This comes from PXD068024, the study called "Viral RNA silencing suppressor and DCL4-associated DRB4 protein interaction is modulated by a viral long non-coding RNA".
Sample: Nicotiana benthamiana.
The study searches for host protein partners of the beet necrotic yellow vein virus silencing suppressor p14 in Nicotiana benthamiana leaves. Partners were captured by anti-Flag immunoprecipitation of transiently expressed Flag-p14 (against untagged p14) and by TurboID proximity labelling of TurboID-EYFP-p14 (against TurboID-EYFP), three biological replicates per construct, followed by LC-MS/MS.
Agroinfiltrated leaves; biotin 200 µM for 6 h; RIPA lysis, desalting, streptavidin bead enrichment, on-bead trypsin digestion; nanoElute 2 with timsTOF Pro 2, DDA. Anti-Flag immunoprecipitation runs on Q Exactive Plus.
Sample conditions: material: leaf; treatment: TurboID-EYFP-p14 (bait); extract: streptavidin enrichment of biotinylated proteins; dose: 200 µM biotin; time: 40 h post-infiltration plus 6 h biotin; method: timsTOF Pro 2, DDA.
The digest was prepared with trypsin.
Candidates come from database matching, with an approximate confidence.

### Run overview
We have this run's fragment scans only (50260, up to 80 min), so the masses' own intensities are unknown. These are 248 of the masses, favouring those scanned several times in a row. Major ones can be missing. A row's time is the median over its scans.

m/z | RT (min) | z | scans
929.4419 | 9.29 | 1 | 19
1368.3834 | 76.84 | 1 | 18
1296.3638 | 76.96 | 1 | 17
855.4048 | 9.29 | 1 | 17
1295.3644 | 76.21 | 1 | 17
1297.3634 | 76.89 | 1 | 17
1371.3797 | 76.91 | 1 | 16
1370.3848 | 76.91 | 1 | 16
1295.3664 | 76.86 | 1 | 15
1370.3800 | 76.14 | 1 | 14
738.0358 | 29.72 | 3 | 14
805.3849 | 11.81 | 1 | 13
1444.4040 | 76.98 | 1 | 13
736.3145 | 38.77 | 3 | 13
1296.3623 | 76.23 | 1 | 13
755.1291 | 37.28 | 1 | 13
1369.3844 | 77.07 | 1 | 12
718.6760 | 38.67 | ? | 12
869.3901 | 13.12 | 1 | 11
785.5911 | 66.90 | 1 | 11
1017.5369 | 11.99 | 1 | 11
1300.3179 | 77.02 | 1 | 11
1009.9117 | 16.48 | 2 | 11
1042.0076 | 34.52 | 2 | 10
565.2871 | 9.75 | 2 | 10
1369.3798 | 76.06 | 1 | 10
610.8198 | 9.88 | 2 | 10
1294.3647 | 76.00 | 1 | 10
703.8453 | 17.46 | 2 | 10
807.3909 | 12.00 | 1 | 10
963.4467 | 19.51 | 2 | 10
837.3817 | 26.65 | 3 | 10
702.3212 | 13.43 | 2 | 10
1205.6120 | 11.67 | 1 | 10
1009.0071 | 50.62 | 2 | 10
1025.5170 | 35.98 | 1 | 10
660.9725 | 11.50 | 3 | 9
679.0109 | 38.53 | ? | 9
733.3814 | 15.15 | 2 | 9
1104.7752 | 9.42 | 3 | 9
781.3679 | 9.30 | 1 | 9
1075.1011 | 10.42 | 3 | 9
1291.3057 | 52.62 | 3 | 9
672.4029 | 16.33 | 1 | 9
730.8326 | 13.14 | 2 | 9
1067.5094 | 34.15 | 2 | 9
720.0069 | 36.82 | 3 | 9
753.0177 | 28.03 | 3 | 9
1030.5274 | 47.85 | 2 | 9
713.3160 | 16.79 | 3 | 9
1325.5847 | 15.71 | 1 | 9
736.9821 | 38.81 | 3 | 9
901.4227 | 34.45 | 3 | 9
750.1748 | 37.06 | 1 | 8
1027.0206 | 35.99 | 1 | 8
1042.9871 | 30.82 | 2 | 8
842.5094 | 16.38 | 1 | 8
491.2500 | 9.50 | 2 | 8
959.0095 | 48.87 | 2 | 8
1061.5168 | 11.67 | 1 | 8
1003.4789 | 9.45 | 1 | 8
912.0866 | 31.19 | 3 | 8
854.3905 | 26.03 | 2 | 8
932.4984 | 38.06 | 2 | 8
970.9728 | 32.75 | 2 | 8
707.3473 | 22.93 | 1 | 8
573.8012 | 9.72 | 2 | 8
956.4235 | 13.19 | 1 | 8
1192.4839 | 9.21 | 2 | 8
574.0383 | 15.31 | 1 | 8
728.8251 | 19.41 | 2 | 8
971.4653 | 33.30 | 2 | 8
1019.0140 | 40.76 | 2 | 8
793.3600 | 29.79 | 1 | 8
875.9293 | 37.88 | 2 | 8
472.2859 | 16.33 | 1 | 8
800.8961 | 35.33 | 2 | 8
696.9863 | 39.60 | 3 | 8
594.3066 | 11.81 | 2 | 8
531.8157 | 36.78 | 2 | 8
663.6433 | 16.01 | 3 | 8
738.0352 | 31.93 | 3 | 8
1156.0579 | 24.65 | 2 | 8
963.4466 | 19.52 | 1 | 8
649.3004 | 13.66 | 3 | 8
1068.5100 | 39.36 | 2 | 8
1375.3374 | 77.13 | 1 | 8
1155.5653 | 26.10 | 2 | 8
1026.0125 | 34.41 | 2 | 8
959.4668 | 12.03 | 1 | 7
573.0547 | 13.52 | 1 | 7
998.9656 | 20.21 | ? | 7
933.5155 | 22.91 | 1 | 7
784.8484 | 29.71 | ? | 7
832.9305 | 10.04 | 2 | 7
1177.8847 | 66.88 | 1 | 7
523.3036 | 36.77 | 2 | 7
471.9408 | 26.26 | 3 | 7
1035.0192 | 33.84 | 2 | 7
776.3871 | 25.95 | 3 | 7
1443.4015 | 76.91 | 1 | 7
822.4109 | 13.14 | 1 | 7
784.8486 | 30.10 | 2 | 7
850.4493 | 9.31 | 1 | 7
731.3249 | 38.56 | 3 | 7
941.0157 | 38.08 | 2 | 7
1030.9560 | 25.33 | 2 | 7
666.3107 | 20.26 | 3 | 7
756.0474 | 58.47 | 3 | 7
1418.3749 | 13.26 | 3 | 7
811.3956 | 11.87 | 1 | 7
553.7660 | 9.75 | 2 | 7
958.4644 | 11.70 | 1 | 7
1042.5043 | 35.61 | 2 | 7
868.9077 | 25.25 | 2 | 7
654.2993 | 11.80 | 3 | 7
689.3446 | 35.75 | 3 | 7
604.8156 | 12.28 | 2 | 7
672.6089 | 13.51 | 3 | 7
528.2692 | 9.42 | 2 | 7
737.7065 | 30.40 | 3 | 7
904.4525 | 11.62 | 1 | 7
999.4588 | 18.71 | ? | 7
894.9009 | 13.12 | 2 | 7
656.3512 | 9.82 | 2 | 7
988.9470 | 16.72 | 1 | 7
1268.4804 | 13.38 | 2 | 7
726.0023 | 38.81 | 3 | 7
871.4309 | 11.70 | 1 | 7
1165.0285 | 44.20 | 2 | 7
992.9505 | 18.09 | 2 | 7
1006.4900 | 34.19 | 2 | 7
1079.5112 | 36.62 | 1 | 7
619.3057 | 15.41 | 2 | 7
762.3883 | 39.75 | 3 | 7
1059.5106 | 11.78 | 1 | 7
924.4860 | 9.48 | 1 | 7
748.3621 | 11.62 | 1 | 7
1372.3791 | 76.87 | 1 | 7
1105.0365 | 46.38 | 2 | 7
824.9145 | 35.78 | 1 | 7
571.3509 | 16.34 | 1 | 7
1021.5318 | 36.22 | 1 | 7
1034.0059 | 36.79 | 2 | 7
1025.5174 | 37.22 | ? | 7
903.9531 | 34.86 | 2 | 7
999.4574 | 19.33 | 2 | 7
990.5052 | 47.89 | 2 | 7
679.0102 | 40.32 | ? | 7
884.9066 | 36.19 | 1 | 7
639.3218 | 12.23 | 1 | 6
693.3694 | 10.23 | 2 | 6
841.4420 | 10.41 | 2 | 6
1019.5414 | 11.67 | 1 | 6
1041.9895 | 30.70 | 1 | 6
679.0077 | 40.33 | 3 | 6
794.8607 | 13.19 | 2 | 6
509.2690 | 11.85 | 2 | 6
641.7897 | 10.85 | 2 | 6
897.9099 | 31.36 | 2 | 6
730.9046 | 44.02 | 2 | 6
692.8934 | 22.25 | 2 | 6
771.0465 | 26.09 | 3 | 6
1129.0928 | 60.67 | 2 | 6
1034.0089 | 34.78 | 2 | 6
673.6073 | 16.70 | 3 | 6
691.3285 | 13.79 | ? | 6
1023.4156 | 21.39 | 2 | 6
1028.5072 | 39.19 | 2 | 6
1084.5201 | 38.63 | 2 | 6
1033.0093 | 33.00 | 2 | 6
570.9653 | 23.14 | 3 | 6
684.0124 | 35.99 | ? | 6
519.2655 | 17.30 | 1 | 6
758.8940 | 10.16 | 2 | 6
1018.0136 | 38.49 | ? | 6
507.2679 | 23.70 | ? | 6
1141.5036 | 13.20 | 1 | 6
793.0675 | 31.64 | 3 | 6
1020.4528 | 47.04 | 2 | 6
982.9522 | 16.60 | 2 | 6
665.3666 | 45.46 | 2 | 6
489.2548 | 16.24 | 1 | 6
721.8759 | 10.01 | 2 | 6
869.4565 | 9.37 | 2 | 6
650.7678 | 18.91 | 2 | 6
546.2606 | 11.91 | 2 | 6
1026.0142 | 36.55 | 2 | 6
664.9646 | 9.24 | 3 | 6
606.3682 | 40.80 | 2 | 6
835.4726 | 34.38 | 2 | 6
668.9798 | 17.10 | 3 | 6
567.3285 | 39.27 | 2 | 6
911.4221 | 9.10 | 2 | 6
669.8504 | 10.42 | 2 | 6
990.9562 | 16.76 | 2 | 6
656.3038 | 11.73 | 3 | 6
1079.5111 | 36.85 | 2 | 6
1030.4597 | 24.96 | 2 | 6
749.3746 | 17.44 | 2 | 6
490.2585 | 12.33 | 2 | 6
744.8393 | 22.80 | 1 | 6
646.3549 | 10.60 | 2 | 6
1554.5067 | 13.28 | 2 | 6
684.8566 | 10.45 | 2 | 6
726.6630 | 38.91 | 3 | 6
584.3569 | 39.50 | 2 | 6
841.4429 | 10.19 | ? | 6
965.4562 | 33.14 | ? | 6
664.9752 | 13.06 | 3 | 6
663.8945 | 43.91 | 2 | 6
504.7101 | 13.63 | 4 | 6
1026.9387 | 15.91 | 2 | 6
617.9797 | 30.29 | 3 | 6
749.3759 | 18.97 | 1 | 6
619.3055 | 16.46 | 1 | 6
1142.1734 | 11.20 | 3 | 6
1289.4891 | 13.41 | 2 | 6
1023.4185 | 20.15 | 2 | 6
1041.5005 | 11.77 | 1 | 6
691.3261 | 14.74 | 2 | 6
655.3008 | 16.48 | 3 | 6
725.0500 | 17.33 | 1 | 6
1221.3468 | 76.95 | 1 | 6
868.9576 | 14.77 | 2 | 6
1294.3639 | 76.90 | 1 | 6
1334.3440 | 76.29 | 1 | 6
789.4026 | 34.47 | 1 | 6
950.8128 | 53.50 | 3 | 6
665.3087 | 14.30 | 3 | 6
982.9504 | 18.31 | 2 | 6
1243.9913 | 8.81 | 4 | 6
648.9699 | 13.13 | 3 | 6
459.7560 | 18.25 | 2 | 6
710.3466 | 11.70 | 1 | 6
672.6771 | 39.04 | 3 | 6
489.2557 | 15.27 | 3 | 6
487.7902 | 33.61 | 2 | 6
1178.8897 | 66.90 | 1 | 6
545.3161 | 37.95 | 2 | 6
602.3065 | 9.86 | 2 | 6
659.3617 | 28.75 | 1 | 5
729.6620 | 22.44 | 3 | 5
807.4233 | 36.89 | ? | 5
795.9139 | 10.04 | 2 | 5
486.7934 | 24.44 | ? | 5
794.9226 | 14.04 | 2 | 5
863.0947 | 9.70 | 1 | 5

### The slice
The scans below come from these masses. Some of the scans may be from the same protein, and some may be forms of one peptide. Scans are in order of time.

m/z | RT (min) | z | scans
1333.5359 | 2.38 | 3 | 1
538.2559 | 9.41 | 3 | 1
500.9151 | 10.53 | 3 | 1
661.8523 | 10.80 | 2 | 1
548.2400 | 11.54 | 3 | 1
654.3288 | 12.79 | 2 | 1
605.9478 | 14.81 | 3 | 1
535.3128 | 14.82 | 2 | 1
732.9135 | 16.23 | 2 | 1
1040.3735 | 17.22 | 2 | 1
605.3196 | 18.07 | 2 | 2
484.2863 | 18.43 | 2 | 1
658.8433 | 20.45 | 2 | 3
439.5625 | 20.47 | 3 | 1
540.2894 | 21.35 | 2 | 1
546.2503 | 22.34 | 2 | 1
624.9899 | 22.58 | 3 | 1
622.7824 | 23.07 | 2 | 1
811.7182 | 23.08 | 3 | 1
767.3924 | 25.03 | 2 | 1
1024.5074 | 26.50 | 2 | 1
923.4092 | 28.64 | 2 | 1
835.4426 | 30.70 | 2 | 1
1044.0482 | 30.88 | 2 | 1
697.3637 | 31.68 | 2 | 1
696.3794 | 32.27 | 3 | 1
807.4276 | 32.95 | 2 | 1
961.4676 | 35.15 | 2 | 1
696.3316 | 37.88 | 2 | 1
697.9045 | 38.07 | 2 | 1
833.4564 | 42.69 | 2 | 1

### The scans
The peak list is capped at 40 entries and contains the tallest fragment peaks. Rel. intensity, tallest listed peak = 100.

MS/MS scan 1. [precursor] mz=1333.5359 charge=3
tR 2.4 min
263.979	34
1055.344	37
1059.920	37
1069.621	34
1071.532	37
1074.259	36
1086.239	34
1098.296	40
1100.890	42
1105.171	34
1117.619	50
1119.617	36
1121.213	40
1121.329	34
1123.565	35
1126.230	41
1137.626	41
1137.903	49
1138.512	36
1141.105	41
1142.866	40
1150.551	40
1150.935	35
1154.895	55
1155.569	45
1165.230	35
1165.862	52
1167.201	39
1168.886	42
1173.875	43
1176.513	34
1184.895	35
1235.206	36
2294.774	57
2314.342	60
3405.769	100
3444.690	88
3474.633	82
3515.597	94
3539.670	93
Top hit: unidentified

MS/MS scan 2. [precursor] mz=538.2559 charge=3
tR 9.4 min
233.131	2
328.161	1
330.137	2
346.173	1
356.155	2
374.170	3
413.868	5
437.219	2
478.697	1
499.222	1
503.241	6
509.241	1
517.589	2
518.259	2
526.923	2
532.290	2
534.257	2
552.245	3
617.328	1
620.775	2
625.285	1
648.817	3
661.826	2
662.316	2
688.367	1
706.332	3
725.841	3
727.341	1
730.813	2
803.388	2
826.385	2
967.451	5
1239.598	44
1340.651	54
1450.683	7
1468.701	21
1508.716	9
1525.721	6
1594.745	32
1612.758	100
Top hit: SGQTPTTHDAVDVER [secure]
Source protein: Coiled-coil domain-containing protein SCD2 isoform X1 (LOC107771219, A0A1S3Y1P3, Nicotiana tabacum)
Explained peaks: 346.173 -> a4; 356.155 -> b4-H2O; 374.170 -> b4; 437.219 -> internal PTTH; 518.259 -> y4; 552.245 -> internal PTTHD; 617.328 -> y5; 661.826 -> y12-H2O^2+; 662.316 -> y12-NH3^2+; 688.367 -> y6; 725.841 -> y13-H2O^2+; 803.388 -> y7; 1239.598 -> y11; 1340.651 -> y12; 1450.683 -> y13-H2O; 1468.701 -> y13; 1508.716 -> y14-NH3; 1525.721 -> y14; 1612.758 -> prec

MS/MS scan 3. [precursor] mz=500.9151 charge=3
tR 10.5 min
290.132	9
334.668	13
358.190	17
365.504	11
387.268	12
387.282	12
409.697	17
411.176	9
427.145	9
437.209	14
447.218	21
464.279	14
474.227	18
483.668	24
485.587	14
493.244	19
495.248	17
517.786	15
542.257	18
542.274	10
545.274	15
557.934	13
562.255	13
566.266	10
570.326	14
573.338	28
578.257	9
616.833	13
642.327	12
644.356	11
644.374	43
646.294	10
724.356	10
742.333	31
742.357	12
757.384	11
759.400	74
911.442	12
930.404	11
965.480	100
Top hit: QRQEAEDAGEVLR [probable]
Source protein: a variant or close relative of Bifunctional aspartokinase/homoserine dehydrogenase, chloroplastic-like (LOC104226285, A0A1U7WD14, Nicotiana sylvestris)
Explained peaks: 387.268 -> y3; 495.248 -> prec-NH3^3+; 542.274 -> b4; 573.338 -> y5; 644.374 -> y6; 742.357 -> b6; 759.400 -> y7

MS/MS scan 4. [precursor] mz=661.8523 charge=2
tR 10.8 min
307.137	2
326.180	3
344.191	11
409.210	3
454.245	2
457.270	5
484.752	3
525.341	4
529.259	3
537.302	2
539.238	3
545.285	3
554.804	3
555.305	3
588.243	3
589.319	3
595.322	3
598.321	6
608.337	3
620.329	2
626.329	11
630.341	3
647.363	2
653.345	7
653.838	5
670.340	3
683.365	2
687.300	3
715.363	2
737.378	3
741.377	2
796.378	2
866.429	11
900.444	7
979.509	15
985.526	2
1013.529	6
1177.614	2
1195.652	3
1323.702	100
Top hit: AGSKIEEANIYK [secure]
Source protein: Uncharacterized protein LOC104247352 (LOC104247352, A0A1U7YS38, Nicotiana sylvestris)
Explained peaks: 326.180 -> b4-H2O; 344.191 -> b4; 457.270 -> b5; 537.302 -> y4; 589.319 -> y10-NH3^2+; 608.337 -> y5; 626.329 -> y11^2+; 653.345 -> prec-NH3^2+; 715.363 -> b7; 737.378 -> y6; 866.429 -> y7; 900.444 -> b9; 979.509 -> y8; 985.526 -> a10; 1013.529 -> b10; 1177.614 -> y10-NH3

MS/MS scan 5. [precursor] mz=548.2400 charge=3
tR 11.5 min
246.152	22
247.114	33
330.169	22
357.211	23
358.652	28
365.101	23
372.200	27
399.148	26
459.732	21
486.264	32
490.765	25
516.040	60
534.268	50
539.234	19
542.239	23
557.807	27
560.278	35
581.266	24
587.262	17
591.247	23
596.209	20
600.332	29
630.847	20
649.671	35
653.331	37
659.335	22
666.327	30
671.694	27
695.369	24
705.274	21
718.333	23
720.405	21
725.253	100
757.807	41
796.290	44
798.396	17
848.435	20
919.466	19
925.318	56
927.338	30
Top hit: no confident match

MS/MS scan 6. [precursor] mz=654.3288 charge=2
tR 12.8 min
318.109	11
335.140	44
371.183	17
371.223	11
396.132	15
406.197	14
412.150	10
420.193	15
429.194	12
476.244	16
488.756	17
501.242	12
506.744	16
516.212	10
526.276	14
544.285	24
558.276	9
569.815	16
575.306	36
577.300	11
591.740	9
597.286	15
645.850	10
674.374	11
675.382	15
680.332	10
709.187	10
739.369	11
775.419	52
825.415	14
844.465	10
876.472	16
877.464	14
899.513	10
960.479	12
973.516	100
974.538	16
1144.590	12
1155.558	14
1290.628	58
Top hit: YGNPTTVVAEEK [secure]
Source protein: a variant or close relative of Cystathionine gamma-synthase 1, chloroplastic (CGS1, Q9ZPL5, Nicotiana tabacum)
Explained peaks: 318.109 -> b3-NH3; 335.140 -> b3; 476.244 -> y4; 516.212 -> b5-NH3; 544.285 -> y10^2+; 558.276 -> y5-NH3; 575.306 -> y5; 674.374 -> y6; 775.419 -> y7; 876.472 -> y8; 973.516 -> y9; 1144.590 -> y11

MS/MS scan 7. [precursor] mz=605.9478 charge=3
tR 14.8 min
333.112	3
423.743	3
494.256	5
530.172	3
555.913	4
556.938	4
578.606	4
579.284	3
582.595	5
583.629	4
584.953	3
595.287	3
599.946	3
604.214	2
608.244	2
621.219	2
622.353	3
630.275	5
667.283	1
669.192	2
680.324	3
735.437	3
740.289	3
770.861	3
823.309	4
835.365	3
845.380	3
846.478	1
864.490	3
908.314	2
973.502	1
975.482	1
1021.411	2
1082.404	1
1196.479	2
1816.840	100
Top hit: M(+15.99)KDTDSEEELKEAFK [secure]
Source protein: Calmodulin (LOC104226402, A0A1U7WDG7, Nicotiana sylvestris)
Explained peaks: 423.743 -> y7-H2O^2+; 494.256 -> y4; 556.938 -> y14^3+; 599.946 -> prec-H2O^3+; 622.353 -> y5; 630.275 -> b6-CH4SO; 735.437 -> y6; 770.861 -> y13^2+; 823.309 -> b7; 835.365 -> b14^2+; 846.478 -> y7-H2O; 864.490 -> y7

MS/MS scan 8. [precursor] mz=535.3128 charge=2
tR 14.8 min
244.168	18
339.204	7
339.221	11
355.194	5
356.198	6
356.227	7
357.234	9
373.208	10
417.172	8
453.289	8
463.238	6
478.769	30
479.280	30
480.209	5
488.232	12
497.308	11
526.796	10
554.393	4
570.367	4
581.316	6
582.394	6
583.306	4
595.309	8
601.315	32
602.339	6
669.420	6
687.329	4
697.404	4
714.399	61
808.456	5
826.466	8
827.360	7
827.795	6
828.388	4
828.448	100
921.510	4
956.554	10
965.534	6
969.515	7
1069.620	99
Top hit: LKNLLDEPK [secure]
Source protein: Aldehyde dehydrogenase (LOC104219448, A0A1U7VU17, Nicotiana sylvestris)
Explained peaks: 244.168 -> y2; 339.204 -> b3-NH3; 355.194 -> y3-H2O; 356.227 -> b3; 373.208 -> y3; 478.769 -> y8^2+; 488.232 -> y4; 526.796 -> prec-NH3^2+; 582.394 -> b5; 583.306 -> y5-H2O; 601.315 -> y5; 714.399 -> y6; 808.456 -> b7-H2O; 826.466 -> b7; 828.448 -> y7; 956.554 -> y8; 1069.620 -> prec

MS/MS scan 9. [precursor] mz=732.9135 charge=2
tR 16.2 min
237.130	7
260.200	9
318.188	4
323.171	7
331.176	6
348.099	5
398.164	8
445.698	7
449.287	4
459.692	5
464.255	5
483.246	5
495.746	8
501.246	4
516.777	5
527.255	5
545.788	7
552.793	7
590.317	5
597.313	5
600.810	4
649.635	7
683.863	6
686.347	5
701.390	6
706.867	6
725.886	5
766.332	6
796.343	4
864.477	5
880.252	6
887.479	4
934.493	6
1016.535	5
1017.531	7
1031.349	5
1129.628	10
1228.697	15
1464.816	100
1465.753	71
Top hit: HVVLENVQNATLK [uncertain]; or HVVLENVQNATIK [uncertain]
The I/L forms fit the peaks equally well.
Source protein: V-type proton ATPase subunit D-like (LOC104235004, A0A1U7XJ58, Nicotiana sylvestris)
Explained peaks, taking the likeliest candidate: 237.130 -> b2; 260.200 -> y2; 318.188 -> b3-H2O; 449.287 -> b4; 552.793 -> b10^2+; 887.479 -> y8; 1016.535 -> y9; 1129.628 -> y10; 1228.697 -> y11; 1464.816 -> prec

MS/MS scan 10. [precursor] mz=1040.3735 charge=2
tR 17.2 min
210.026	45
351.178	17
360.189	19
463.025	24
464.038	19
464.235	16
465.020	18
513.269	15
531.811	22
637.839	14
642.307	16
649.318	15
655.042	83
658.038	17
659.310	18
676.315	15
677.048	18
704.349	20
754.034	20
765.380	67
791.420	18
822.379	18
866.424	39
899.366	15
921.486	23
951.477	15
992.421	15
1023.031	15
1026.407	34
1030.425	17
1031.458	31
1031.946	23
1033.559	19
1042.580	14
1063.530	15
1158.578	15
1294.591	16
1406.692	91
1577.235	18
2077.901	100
Top hit: no reliable match

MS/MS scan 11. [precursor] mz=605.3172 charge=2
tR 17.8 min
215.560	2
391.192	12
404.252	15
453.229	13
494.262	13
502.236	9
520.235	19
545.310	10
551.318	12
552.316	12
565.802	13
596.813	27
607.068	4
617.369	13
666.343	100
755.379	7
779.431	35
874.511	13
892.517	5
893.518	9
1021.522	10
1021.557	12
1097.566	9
Top hit: TSELIDFKEK [secure]
Source protein: Cystathionine gamma-synthase 1, chloroplastic (CGS1, Q9ZPL5, Nicotiana tabacum)
Explained peaks: 404.252 -> y3; 551.318 -> y4; 596.813 -> prec-NH3^2+; 666.343 -> y5; 779.431 -> y6; 874.511 -> y7-H2O; 892.517 -> y7; 1021.557 -> y8

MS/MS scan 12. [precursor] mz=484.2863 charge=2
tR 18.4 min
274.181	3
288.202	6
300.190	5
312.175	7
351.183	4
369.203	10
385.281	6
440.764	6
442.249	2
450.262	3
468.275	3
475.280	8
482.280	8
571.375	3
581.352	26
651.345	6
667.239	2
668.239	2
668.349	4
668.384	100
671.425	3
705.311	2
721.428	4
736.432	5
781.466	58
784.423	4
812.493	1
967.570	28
Top hit: SVISVLGHR [secure]
Source protein: Annexin (LOC104221734, A0A1U7W925, Nicotiana sylvestris)
Explained peaks: 300.190 -> b3; 312.175 -> y2; 369.203 -> y3; 440.764 -> y8^2+; 468.275 -> b5-H2O; 475.280 -> prec-H2O^2+; 482.280 -> y4; 581.352 -> y5; 651.345 -> y6-NH3; 668.384 -> y6; 781.466 -> y7; 967.570 -> prec

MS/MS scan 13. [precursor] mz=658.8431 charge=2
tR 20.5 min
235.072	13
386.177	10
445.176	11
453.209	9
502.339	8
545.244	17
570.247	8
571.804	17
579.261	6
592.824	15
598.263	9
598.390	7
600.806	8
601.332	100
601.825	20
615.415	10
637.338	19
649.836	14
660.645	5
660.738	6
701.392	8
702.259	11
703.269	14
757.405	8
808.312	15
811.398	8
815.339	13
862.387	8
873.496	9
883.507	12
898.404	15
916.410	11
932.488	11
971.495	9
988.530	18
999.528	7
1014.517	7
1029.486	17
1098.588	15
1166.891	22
Top hit: DGRDEEITILR [secure]
Source protein: Coiled-coil domain-containing protein SCD2 isoform X1 (LOC107771219, A0A1S3Y1P3, Nicotiana tabacum)
Explained peaks: 502.339 -> y4; 592.824 -> y10-NH3^2+; 598.390 -> y5-NH3; 601.332 -> y10^2+; 615.415 -> y5; 649.836 -> prec-H2O^2+; 702.259 -> b6; 815.339 -> b7; 873.496 -> y7; 898.404 -> b8-H2O; 916.410 -> b8; 971.495 -> y8-NH3; 988.530 -> y8; 1029.486 -> b9

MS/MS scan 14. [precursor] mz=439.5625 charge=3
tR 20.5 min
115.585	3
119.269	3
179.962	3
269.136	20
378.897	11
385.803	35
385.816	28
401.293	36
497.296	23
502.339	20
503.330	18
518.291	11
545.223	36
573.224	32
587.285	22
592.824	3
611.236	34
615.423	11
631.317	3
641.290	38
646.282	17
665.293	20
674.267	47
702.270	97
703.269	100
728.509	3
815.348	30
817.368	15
The same neutral mass as scan 13, at another charge and at about the same time. Recurring here: scan 13's b6, b7, y4 and y5.
Top hit: DGRDEEITILR [probable]
Source protein: Coiled-coil domain-containing protein SCD2 isoform X1 (LOC107771219, A0A1S3Y1P3, Nicotiana tabacum)
Explained peaks: 401.293 -> y3; 502.339 -> y4; 573.224 -> b5; 592.824 -> y10-NH3^2+; 615.423 -> y5; 702.270 -> b6; 815.348 -> b7

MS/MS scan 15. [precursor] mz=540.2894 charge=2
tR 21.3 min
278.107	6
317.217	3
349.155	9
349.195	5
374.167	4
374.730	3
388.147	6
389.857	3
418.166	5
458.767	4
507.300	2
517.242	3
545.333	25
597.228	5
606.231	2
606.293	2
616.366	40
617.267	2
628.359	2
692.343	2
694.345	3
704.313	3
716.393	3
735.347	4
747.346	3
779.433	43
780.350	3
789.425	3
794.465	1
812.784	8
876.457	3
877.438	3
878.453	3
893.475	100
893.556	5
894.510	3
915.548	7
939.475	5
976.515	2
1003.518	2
Top hit: SVNYALDGLK [secure]
Source protein: Aldehyde dehydrogenase (LOC104219448, A0A1U7VU17, Nicotiana sylvestris)
Explained peaks: 317.217 -> y3; 517.242 -> b5-H2O; 545.333 -> y5; 616.366 -> y6; 779.433 -> y7; 876.457 -> y8-NH3; 893.475 -> y8

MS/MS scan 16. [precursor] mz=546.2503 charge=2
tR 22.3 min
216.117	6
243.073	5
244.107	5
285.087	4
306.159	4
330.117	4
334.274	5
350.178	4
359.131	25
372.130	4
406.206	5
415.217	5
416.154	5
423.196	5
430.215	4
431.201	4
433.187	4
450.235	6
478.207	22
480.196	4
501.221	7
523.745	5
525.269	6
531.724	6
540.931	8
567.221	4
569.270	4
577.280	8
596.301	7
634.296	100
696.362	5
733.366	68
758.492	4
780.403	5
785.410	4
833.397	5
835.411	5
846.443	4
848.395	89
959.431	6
Top hit: GWDVGVN(+0.98)GMR [probable]
Source protein: peptidylprolyl isomerase (LOC104249387, A0A1U7YQ65, Nicotiana sylvestris)
Explained peaks: 216.117 -> a2; 244.107 -> b2; 306.159 -> y2; 359.131 -> b3; 478.207 -> y4; 577.280 -> y5; 634.296 -> y6; 733.366 -> y7; 848.395 -> y8

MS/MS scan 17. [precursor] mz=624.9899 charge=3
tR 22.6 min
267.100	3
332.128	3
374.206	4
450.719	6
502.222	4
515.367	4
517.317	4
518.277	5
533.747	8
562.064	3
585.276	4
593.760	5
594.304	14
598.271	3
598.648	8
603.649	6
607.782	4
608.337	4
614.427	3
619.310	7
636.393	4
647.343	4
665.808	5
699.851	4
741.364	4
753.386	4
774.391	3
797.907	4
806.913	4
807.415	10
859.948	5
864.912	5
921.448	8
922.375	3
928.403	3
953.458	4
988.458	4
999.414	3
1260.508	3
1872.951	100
Top hit: M(+15.99)ILTHEEMEEVVLKR [probable]
Source protein: Coiled-coil domain-containing protein SCD2 isoform X1 (LOC107771219, A0A1S3Y1P3, Nicotiana tabacum)
Explained peaks: 374.206 -> b3; 515.367 -> y4; 594.304 -> b5-H2O; 603.649 -> prec-CH4SO^3+; 614.427 -> y5; 619.310 -> prec-NH3^3+; 699.851 -> y11^2+; 741.364 -> b6; 797.907 -> y13-H2O^2+; 806.913 -> y13^2+; 1872.951 -> prec

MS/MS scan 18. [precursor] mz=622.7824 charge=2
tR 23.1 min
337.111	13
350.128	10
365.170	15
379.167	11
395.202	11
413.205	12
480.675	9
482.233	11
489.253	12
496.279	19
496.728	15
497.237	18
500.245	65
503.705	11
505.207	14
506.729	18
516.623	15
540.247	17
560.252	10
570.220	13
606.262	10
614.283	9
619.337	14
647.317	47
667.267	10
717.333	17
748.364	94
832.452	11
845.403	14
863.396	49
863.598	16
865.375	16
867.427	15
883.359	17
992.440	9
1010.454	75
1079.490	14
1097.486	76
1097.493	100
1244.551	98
Top hit: FSFDTFSHEK [secure]
Source protein: Aldehyde dehydrogenase (LOC104219448, A0A1U7VU17, Nicotiana sylvestris)
Explained peaks: 395.202 -> y3-H2O; 482.233 -> y4-H2O; 496.728 -> y8-H2O^2+; 500.245 -> y4; 540.247 -> y9-H2O^2+; 647.317 -> y5; 748.364 -> y6; 863.396 -> y7; 992.440 -> y8-H2O; 1010.454 -> y8; 1079.490 -> y9-H2O; 1097.493 -> y9

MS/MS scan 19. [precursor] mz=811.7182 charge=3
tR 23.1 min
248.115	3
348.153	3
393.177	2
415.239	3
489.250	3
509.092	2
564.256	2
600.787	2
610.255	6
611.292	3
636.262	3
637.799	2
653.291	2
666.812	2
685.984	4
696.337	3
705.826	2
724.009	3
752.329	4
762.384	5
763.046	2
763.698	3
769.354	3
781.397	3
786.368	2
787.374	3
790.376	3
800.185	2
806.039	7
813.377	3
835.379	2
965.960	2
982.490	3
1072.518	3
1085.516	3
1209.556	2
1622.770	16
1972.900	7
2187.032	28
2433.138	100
Top hit: none found

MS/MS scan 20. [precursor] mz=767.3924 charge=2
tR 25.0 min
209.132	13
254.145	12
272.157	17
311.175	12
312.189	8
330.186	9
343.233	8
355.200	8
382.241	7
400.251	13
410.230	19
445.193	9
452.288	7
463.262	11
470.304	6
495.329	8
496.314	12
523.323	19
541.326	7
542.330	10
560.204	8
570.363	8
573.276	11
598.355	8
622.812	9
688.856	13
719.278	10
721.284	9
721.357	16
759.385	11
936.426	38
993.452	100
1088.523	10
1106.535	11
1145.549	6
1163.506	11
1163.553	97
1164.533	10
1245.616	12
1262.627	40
Top hit: ASIVGIGTDEDSLTR [probable]
Source protein: Annexin (LOC104221734, A0A1U7W925, Nicotiana sylvestris)
Explained peaks: 254.145 -> b3-H2O; 272.157 -> b3; 445.193 -> internal EDSL; 523.323 -> b6-H2O; 541.326 -> b6; 570.363 -> a7; 573.276 -> y11-H2O^2+; 598.355 -> b7; 622.812 -> y12-H2O^2+; 936.426 -> y8; 993.452 -> y9; 1088.523 -> y10-H2O; 1106.535 -> y10; 1145.549 -> b12; 1163.553 -> y11; 1245.616 -> y12-NH3; 1262.627 -> y12

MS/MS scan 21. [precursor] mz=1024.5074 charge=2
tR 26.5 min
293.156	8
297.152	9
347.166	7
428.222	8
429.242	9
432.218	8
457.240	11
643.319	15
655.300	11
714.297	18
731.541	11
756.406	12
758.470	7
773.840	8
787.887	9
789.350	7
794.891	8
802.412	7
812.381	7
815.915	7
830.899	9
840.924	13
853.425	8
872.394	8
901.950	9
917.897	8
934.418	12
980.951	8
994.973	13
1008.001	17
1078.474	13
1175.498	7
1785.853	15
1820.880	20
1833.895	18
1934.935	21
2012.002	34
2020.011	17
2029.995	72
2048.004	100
Top hit: unidentified

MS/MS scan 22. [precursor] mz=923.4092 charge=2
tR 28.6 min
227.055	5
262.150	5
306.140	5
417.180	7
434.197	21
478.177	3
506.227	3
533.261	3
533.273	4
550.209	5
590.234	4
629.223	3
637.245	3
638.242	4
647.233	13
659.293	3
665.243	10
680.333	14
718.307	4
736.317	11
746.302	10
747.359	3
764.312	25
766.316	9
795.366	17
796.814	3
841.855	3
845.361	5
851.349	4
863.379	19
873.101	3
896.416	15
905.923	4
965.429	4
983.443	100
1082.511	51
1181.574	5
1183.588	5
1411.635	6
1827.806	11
Top hit: GFTEDDVVSTDFVGDSR [secure]
Source protein: Glyceraldehyde-3-phosphate dehydrogenase, cytosolic (GAPC, P09094, Nicotiana tabacum)
Explained peaks: 262.150 -> y2; 306.140 -> b3; 417.180 -> b4-H2O; 434.197 -> y4; 533.273 -> y5; 550.209 -> b5; 637.245 -> a6; 647.233 -> b6-H2O; 665.243 -> b6; 680.333 -> y6; 736.317 -> a7; 746.302 -> b7-H2O; 764.312 -> b7; 795.366 -> y7; 845.361 -> b8-H2O; 863.379 -> b8; 896.416 -> y8; 965.429 -> y9-H2O; 983.443 -> y9; 1082.511 -> y10; 1181.574 -> y11; 1411.635 -> y13

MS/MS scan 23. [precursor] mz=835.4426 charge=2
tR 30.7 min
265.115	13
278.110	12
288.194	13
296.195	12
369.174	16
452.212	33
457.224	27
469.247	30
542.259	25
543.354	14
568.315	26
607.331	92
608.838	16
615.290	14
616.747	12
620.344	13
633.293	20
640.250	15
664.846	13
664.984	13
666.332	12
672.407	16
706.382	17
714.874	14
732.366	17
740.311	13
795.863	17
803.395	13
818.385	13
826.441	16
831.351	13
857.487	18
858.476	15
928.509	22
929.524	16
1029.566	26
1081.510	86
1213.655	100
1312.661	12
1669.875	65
Top hit: ELVDPSTANAEAAILR [probable]
Source protein: Annexin (LOC104221734, A0A1U7W925, Nicotiana sylvestris)
Explained peaks: 457.224 -> b4; 542.259 -> internal PSTANA; 543.354 -> y5; 607.331 -> y12^2+; 664.846 -> y13^2+; 672.407 -> y6; 826.441 -> prec-H2O^2+; 857.487 -> y8; 928.509 -> y9; 1029.566 -> y10; 1213.655 -> y12; 1669.875 -> prec

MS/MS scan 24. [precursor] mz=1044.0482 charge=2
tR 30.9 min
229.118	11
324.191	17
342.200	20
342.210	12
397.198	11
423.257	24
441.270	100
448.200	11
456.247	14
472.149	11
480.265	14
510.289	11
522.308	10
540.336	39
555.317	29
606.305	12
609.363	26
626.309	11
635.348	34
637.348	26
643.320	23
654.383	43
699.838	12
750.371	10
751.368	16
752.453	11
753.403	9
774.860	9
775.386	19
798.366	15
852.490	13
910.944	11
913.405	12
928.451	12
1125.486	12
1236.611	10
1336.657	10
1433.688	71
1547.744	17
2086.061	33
Top hit: EVLVVNPTGSNQVDPDYLK [probable]
Source protein: Bifunctional aspartokinase/homoserine dehydrogenase, chloroplastic-like (LOC104226285, A0A1U7WD14, Nicotiana sylvestris)
Explained peaks: 229.118 -> b2; 324.191 -> b3-H2O; 342.200 -> b3; 423.257 -> y3; 441.270 -> b4; 540.336 -> b5; 635.348 -> y5; 637.348 -> b6-NH3; 654.383 -> b6; 750.371 -> y6; 852.490 -> b8; 1336.657 -> y12; 1433.688 -> y13; 1547.744 -> y14

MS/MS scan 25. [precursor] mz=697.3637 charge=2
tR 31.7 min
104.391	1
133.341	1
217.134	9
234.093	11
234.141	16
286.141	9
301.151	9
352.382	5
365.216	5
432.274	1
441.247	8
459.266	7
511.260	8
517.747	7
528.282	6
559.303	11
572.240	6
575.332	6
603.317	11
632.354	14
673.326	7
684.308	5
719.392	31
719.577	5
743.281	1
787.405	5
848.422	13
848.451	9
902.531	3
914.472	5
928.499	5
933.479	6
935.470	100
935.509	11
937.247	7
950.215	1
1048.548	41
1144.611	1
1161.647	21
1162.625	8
Top hit: TMLLSESGIDLSK [secure]
Source protein: Bifunctional aspartokinase/homoserine dehydrogenase, chloroplastic-like (LOC104226285, A0A1U7WD14, Nicotiana sylvestris)
Explained peaks: 234.141 -> y2; 286.141 -> internal GID; 441.247 -> b4-H2O; 459.266 -> b4; 528.282 -> b5-H2O; 575.332 -> y5; 632.354 -> y6; 719.392 -> y7; 848.422 -> y8; 914.472 -> b9-H2O; 935.470 -> y9; 1048.548 -> y10; 1144.611 -> y11-NH3; 1161.647 -> y11

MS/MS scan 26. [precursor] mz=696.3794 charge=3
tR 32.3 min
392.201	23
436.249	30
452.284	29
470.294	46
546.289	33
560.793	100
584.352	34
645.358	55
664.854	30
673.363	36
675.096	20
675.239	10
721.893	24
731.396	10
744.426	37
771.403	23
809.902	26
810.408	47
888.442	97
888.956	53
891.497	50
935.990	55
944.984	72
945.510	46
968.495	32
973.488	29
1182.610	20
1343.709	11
Top hit: VVISAPSKDAPMFVVGVNEK [probable]
Source protein: Glyceraldehyde-3-phosphate dehydrogenase, cytosolic (GAPC, P09094, Nicotiana tabacum)
Explained peaks: 452.284 -> b5-H2O; 470.294 -> b5; 546.289 -> y5; 645.358 -> y6; 721.893 -> b14^2+; 744.426 -> y7; 888.442 -> y17^2+; 891.497 -> y8; 935.990 -> y18-H2O^2+; 944.984 -> y18^2+; 1343.709 -> b13

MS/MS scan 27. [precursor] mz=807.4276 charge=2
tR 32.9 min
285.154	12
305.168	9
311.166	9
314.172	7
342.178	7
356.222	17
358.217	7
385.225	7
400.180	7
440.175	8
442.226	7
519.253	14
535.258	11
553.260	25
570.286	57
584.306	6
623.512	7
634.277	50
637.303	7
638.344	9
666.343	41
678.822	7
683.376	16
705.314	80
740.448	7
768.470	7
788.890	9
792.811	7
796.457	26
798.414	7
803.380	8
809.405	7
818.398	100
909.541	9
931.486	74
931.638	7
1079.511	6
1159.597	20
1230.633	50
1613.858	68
Top hit: IGNVADIIIADQSER [secure]
Source protein: Bifunctional aspartokinase/homoserine dehydrogenase, chloroplastic-like (LOC104226285, A0A1U7WD14, Nicotiana sylvestris)
Explained peaks: 285.154 -> b3; 342.178 -> internal GNVA; 400.180 -> internal NVAD; 519.253 -> y4; 553.260 -> b6-NH3; 570.286 -> b6; 634.277 -> y5; 666.343 -> b7-NH3; 683.376 -> b7; 705.314 -> y6; 796.457 -> b8; 798.414 -> prec-H2O^2+; 818.398 -> y7; 909.541 -> b9; 931.486 -> y8; 1159.597 -> y10; 1230.633 -> y11; 1613.858 -> prec

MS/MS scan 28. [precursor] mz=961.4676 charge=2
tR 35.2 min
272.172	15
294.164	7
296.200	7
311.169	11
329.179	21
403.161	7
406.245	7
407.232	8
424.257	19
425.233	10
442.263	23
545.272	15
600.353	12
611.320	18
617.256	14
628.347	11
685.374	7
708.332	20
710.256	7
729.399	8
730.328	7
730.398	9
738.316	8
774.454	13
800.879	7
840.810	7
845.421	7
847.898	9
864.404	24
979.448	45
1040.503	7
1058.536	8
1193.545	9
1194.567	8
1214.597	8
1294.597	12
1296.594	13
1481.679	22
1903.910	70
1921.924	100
Top hit: QVTIWTDVDGVYSADPR [secure]
Source protein: Bifunctional aspartokinase/homoserine dehydrogenase, chloroplastic-like (LOC104226285, A0A1U7WD14, Nicotiana sylvestris)
Explained peaks: 272.172 -> y2; 311.169 -> b3-H2O; 329.179 -> b3; 403.161 -> internal WTD; 424.257 -> b4-H2O; 425.233 -> b4-NH3; 442.263 -> b4; 545.272 -> y5; 600.353 -> a5; 611.320 -> b5-NH3; 628.347 -> b5; 708.332 -> y6; 729.399 -> b6; 847.898 -> y15^2+; 864.404 -> y8; 979.448 -> y9; 1040.503 -> b9-H2O; 1058.536 -> b9; 1193.545 -> y11; 1214.597 -> b11; 1294.597 -> y12; 1921.924 -> prec

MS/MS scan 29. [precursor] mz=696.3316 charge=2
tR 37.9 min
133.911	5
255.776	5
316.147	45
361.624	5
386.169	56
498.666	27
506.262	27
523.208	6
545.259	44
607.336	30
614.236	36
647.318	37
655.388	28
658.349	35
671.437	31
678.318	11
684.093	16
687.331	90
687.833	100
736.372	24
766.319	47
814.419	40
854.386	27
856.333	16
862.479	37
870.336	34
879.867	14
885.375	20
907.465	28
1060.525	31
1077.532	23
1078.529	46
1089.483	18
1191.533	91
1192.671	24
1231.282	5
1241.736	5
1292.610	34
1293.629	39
Top hit: VTDMMYDLIYK [probable]
Source protein: Bifunctional aspartokinase/homoserine dehydrogenase, chloroplastic-like (LOC104226285, A0A1U7WD14, Nicotiana sylvestris)
Explained peaks: 316.147 -> b3; 687.331 -> prec-H2O^2+; 687.833 -> prec-NH3^2+; 814.419 -> y6; 856.333 -> b7; 1191.533 -> y9; 1292.610 -> y10

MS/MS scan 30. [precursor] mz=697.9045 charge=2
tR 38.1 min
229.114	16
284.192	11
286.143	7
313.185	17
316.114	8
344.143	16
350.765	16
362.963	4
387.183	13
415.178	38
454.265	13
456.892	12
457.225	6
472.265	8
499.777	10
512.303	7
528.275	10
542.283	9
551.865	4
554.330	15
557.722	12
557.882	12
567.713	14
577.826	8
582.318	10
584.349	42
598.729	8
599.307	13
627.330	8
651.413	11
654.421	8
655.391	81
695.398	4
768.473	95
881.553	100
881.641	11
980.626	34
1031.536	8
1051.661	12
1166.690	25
Top hit: VEDAVILALAQPR [secure]
Source protein: Coiled-coil domain-containing protein SCD2 isoform X1 (LOC107771219, A0A1S3Y1P3, Nicotiana tabacum)
Explained peaks: 229.114 -> b2; 313.185 -> internal LAQ; 316.114 -> internal EDA; 344.143 -> b3; 387.183 -> a4; 415.178 -> b4; 584.349 -> y5; 627.330 -> b6; 655.391 -> y6; 768.473 -> y7; 881.553 -> y8; 980.626 -> y9; 1051.661 -> y10; 1166.690 -> y11

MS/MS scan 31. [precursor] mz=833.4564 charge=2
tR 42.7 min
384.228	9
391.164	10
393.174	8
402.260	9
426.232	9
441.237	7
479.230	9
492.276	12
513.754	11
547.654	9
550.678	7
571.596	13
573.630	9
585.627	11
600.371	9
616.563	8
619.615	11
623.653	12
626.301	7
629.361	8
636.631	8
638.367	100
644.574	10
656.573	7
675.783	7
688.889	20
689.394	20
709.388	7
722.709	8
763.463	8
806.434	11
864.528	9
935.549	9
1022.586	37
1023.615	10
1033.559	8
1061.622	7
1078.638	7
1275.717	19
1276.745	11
Top hit: MASTPGVSATLFTALAK [probable]
Source protein: Bifunctional aspartokinase/homoserine dehydrogenase, chloroplastic-like (LOC104226285, A0A1U7WD14, Nicotiana sylvestris)
Explained peaks: 391.164 -> b4; 626.301 -> b7-H2O; 629.361 -> y13-H2O^2+; 638.367 -> y13^2+; 688.889 -> y14^2+; 689.394 -> y14^2+ 13C; 763.463 -> y7; 864.528 -> y8; 935.549 -> y9; 1022.586 -> y10; 1275.717 -> y13

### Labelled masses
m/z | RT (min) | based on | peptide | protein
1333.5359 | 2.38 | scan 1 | unassigned | -
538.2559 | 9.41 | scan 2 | SGQTPTTHDAVDVER | Coiled-coil domain-containing protein SCD2 isoform X1 (A0A1S3Y1P3)
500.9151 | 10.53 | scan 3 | QRQEAEDAGEVLR | a variant or close relative of Bifunctional aspartokinase/homoserine dehydrogenase, chloroplastic-like (A0A1U7WD14)
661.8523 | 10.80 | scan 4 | AGSKIEEANIYK | Uncharacterized protein LOC104247352 (A0A1U7YS38)
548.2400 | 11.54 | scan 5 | unassigned | -
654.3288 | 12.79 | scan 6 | YGNPTTVVAEEK | a variant or close relative of CGS1
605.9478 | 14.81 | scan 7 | M(+15.99)KDTDSEEELKEAFK | Calmodulin (A0A1U7WDG7)
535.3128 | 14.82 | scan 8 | LKNLLDEPK | Aldehyde dehydrogenase (A0A1U7VU17)
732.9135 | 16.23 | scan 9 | HVVLENVQNATLK (I or L uncertain) | V-type proton ATPase subunit D-like (A0A1U7XJ58)
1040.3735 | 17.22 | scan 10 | unassigned | -
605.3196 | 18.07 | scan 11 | TSELIDFKEK | CGS1
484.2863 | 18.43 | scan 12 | SVISVLGHR | Annexin (A0A1U7W925)
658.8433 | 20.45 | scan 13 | DGRDEEITILR | Coiled-coil domain-containing protein SCD2 isoform X1 (A0A1S3Y1P3)
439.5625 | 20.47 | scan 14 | DGRDEEITILR | Coiled-coil domain-containing protein SCD2 isoform X1 (A0A1S3Y1P3)
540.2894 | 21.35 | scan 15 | SVNYALDGLK | Aldehyde dehydrogenase (A0A1U7VU17)
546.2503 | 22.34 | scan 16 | GWDVGVN(+0.98)GMR | peptidylprolyl isomerase (A0A1U7YQ65)
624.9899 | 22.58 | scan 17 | M(+15.99)ILTHEEMEEVVLKR | Coiled-coil domain-containing protein SCD2 isoform X1 (A0A1S3Y1P3)
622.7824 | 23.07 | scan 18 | FSFDTFSHEK | Aldehyde dehydrogenase (A0A1U7VU17)
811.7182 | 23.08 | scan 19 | unassigned | -
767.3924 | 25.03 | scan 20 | ASIVGIGTDEDSLTR | Annexin (A0A1U7W925)
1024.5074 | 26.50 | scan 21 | unassigned | -
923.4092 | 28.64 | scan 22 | GFTEDDVVSTDFVGDSR | GAPC
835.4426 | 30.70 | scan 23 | ELVDPSTANAEAAILR | Annexin (A0A1U7W925)
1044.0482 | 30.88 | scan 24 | EVLVVNPTGSNQVDPDYLK | Bifunctional aspartokinase/homoserine dehydrogenase, chloroplastic-like (A0A1U7WD14)
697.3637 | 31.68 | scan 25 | TMLLSESGIDLSK | Bifunctional aspartokinase/homoserine dehydrogenase, chloroplastic-like (A0A1U7WD14)
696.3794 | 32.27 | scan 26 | VVISAPSKDAPMFVVGVNEK | GAPC
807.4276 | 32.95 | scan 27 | IGNVADIIIADQSER | Bifunctional aspartokinase/homoserine dehydrogenase, chloroplastic-like (A0A1U7WD14)
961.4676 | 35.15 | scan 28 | QVTIWTDVDGVYSADPR | Bifunctional aspartokinase/homoserine dehydrogenase, chloroplastic-like (A0A1U7WD14)
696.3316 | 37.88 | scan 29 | VTDMMYDLIYK | Bifunctional aspartokinase/homoserine dehydrogenase, chloroplastic-like (A0A1U7WD14)
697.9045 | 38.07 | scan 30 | VEDAVILALAQPR | Coiled-coil domain-containing protein SCD2 isoform X1 (A0A1S3Y1P3)
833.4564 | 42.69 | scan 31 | MASTPGVSATLFTALAK | Bifunctional aspartokinase/homoserine dehydrogenase, chloroplastic-like (A0A1U7WD14)

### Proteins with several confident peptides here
- Scans 2, 13, 14, 17 and 30: 4 peptides of Coiled-coil domain-containing protein SCD2 isoform X1 (LOC107771219, A0A1S3Y1P3, Nicotiana tabacum). These scans cover residues 284-294, 328-342, 434-446 and 514-528 of its 568 residues.
- Scans 3, 24, 25, 27, 28, 29 and 31: 7 peptides of Bifunctional aspartokinase/homoserine dehydrogenase, chloroplastic-like (LOC104226285, A0A1U7WD14, Nicotiana sylvestris) or of its close relatives.
- Scans 6 and 11: 2 peptides of Cystathionine gamma-synthase 1, chloroplastic (CGS1, Q9ZPL5, Nicotiana tabacum) or of its close relatives.
- Scans 8, 15 and 18: 3 peptides of Aldehyde dehydrogenase (LOC104219448, A0A1U7VU17, Nicotiana sylvestris). These scans cover residues 70-79, 298-306 and 425-434 of its 481 residues.
- Scans 12, 20 and 23: 3 peptides of Annexin (LOC104221734, A0A1U7W925, Nicotiana sylvestris). These scans cover residues 47-55, 178-193 and 269-283 of its 332 residues.
- Scans 22 and 26: 2 peptides of Glyceraldehyde-3-phosphate dehydrogenase, cytosolic (GAPC, P09094, Nicotiana tabacum). These scans cover residues 110-129 and 266-282 of its 326 residues.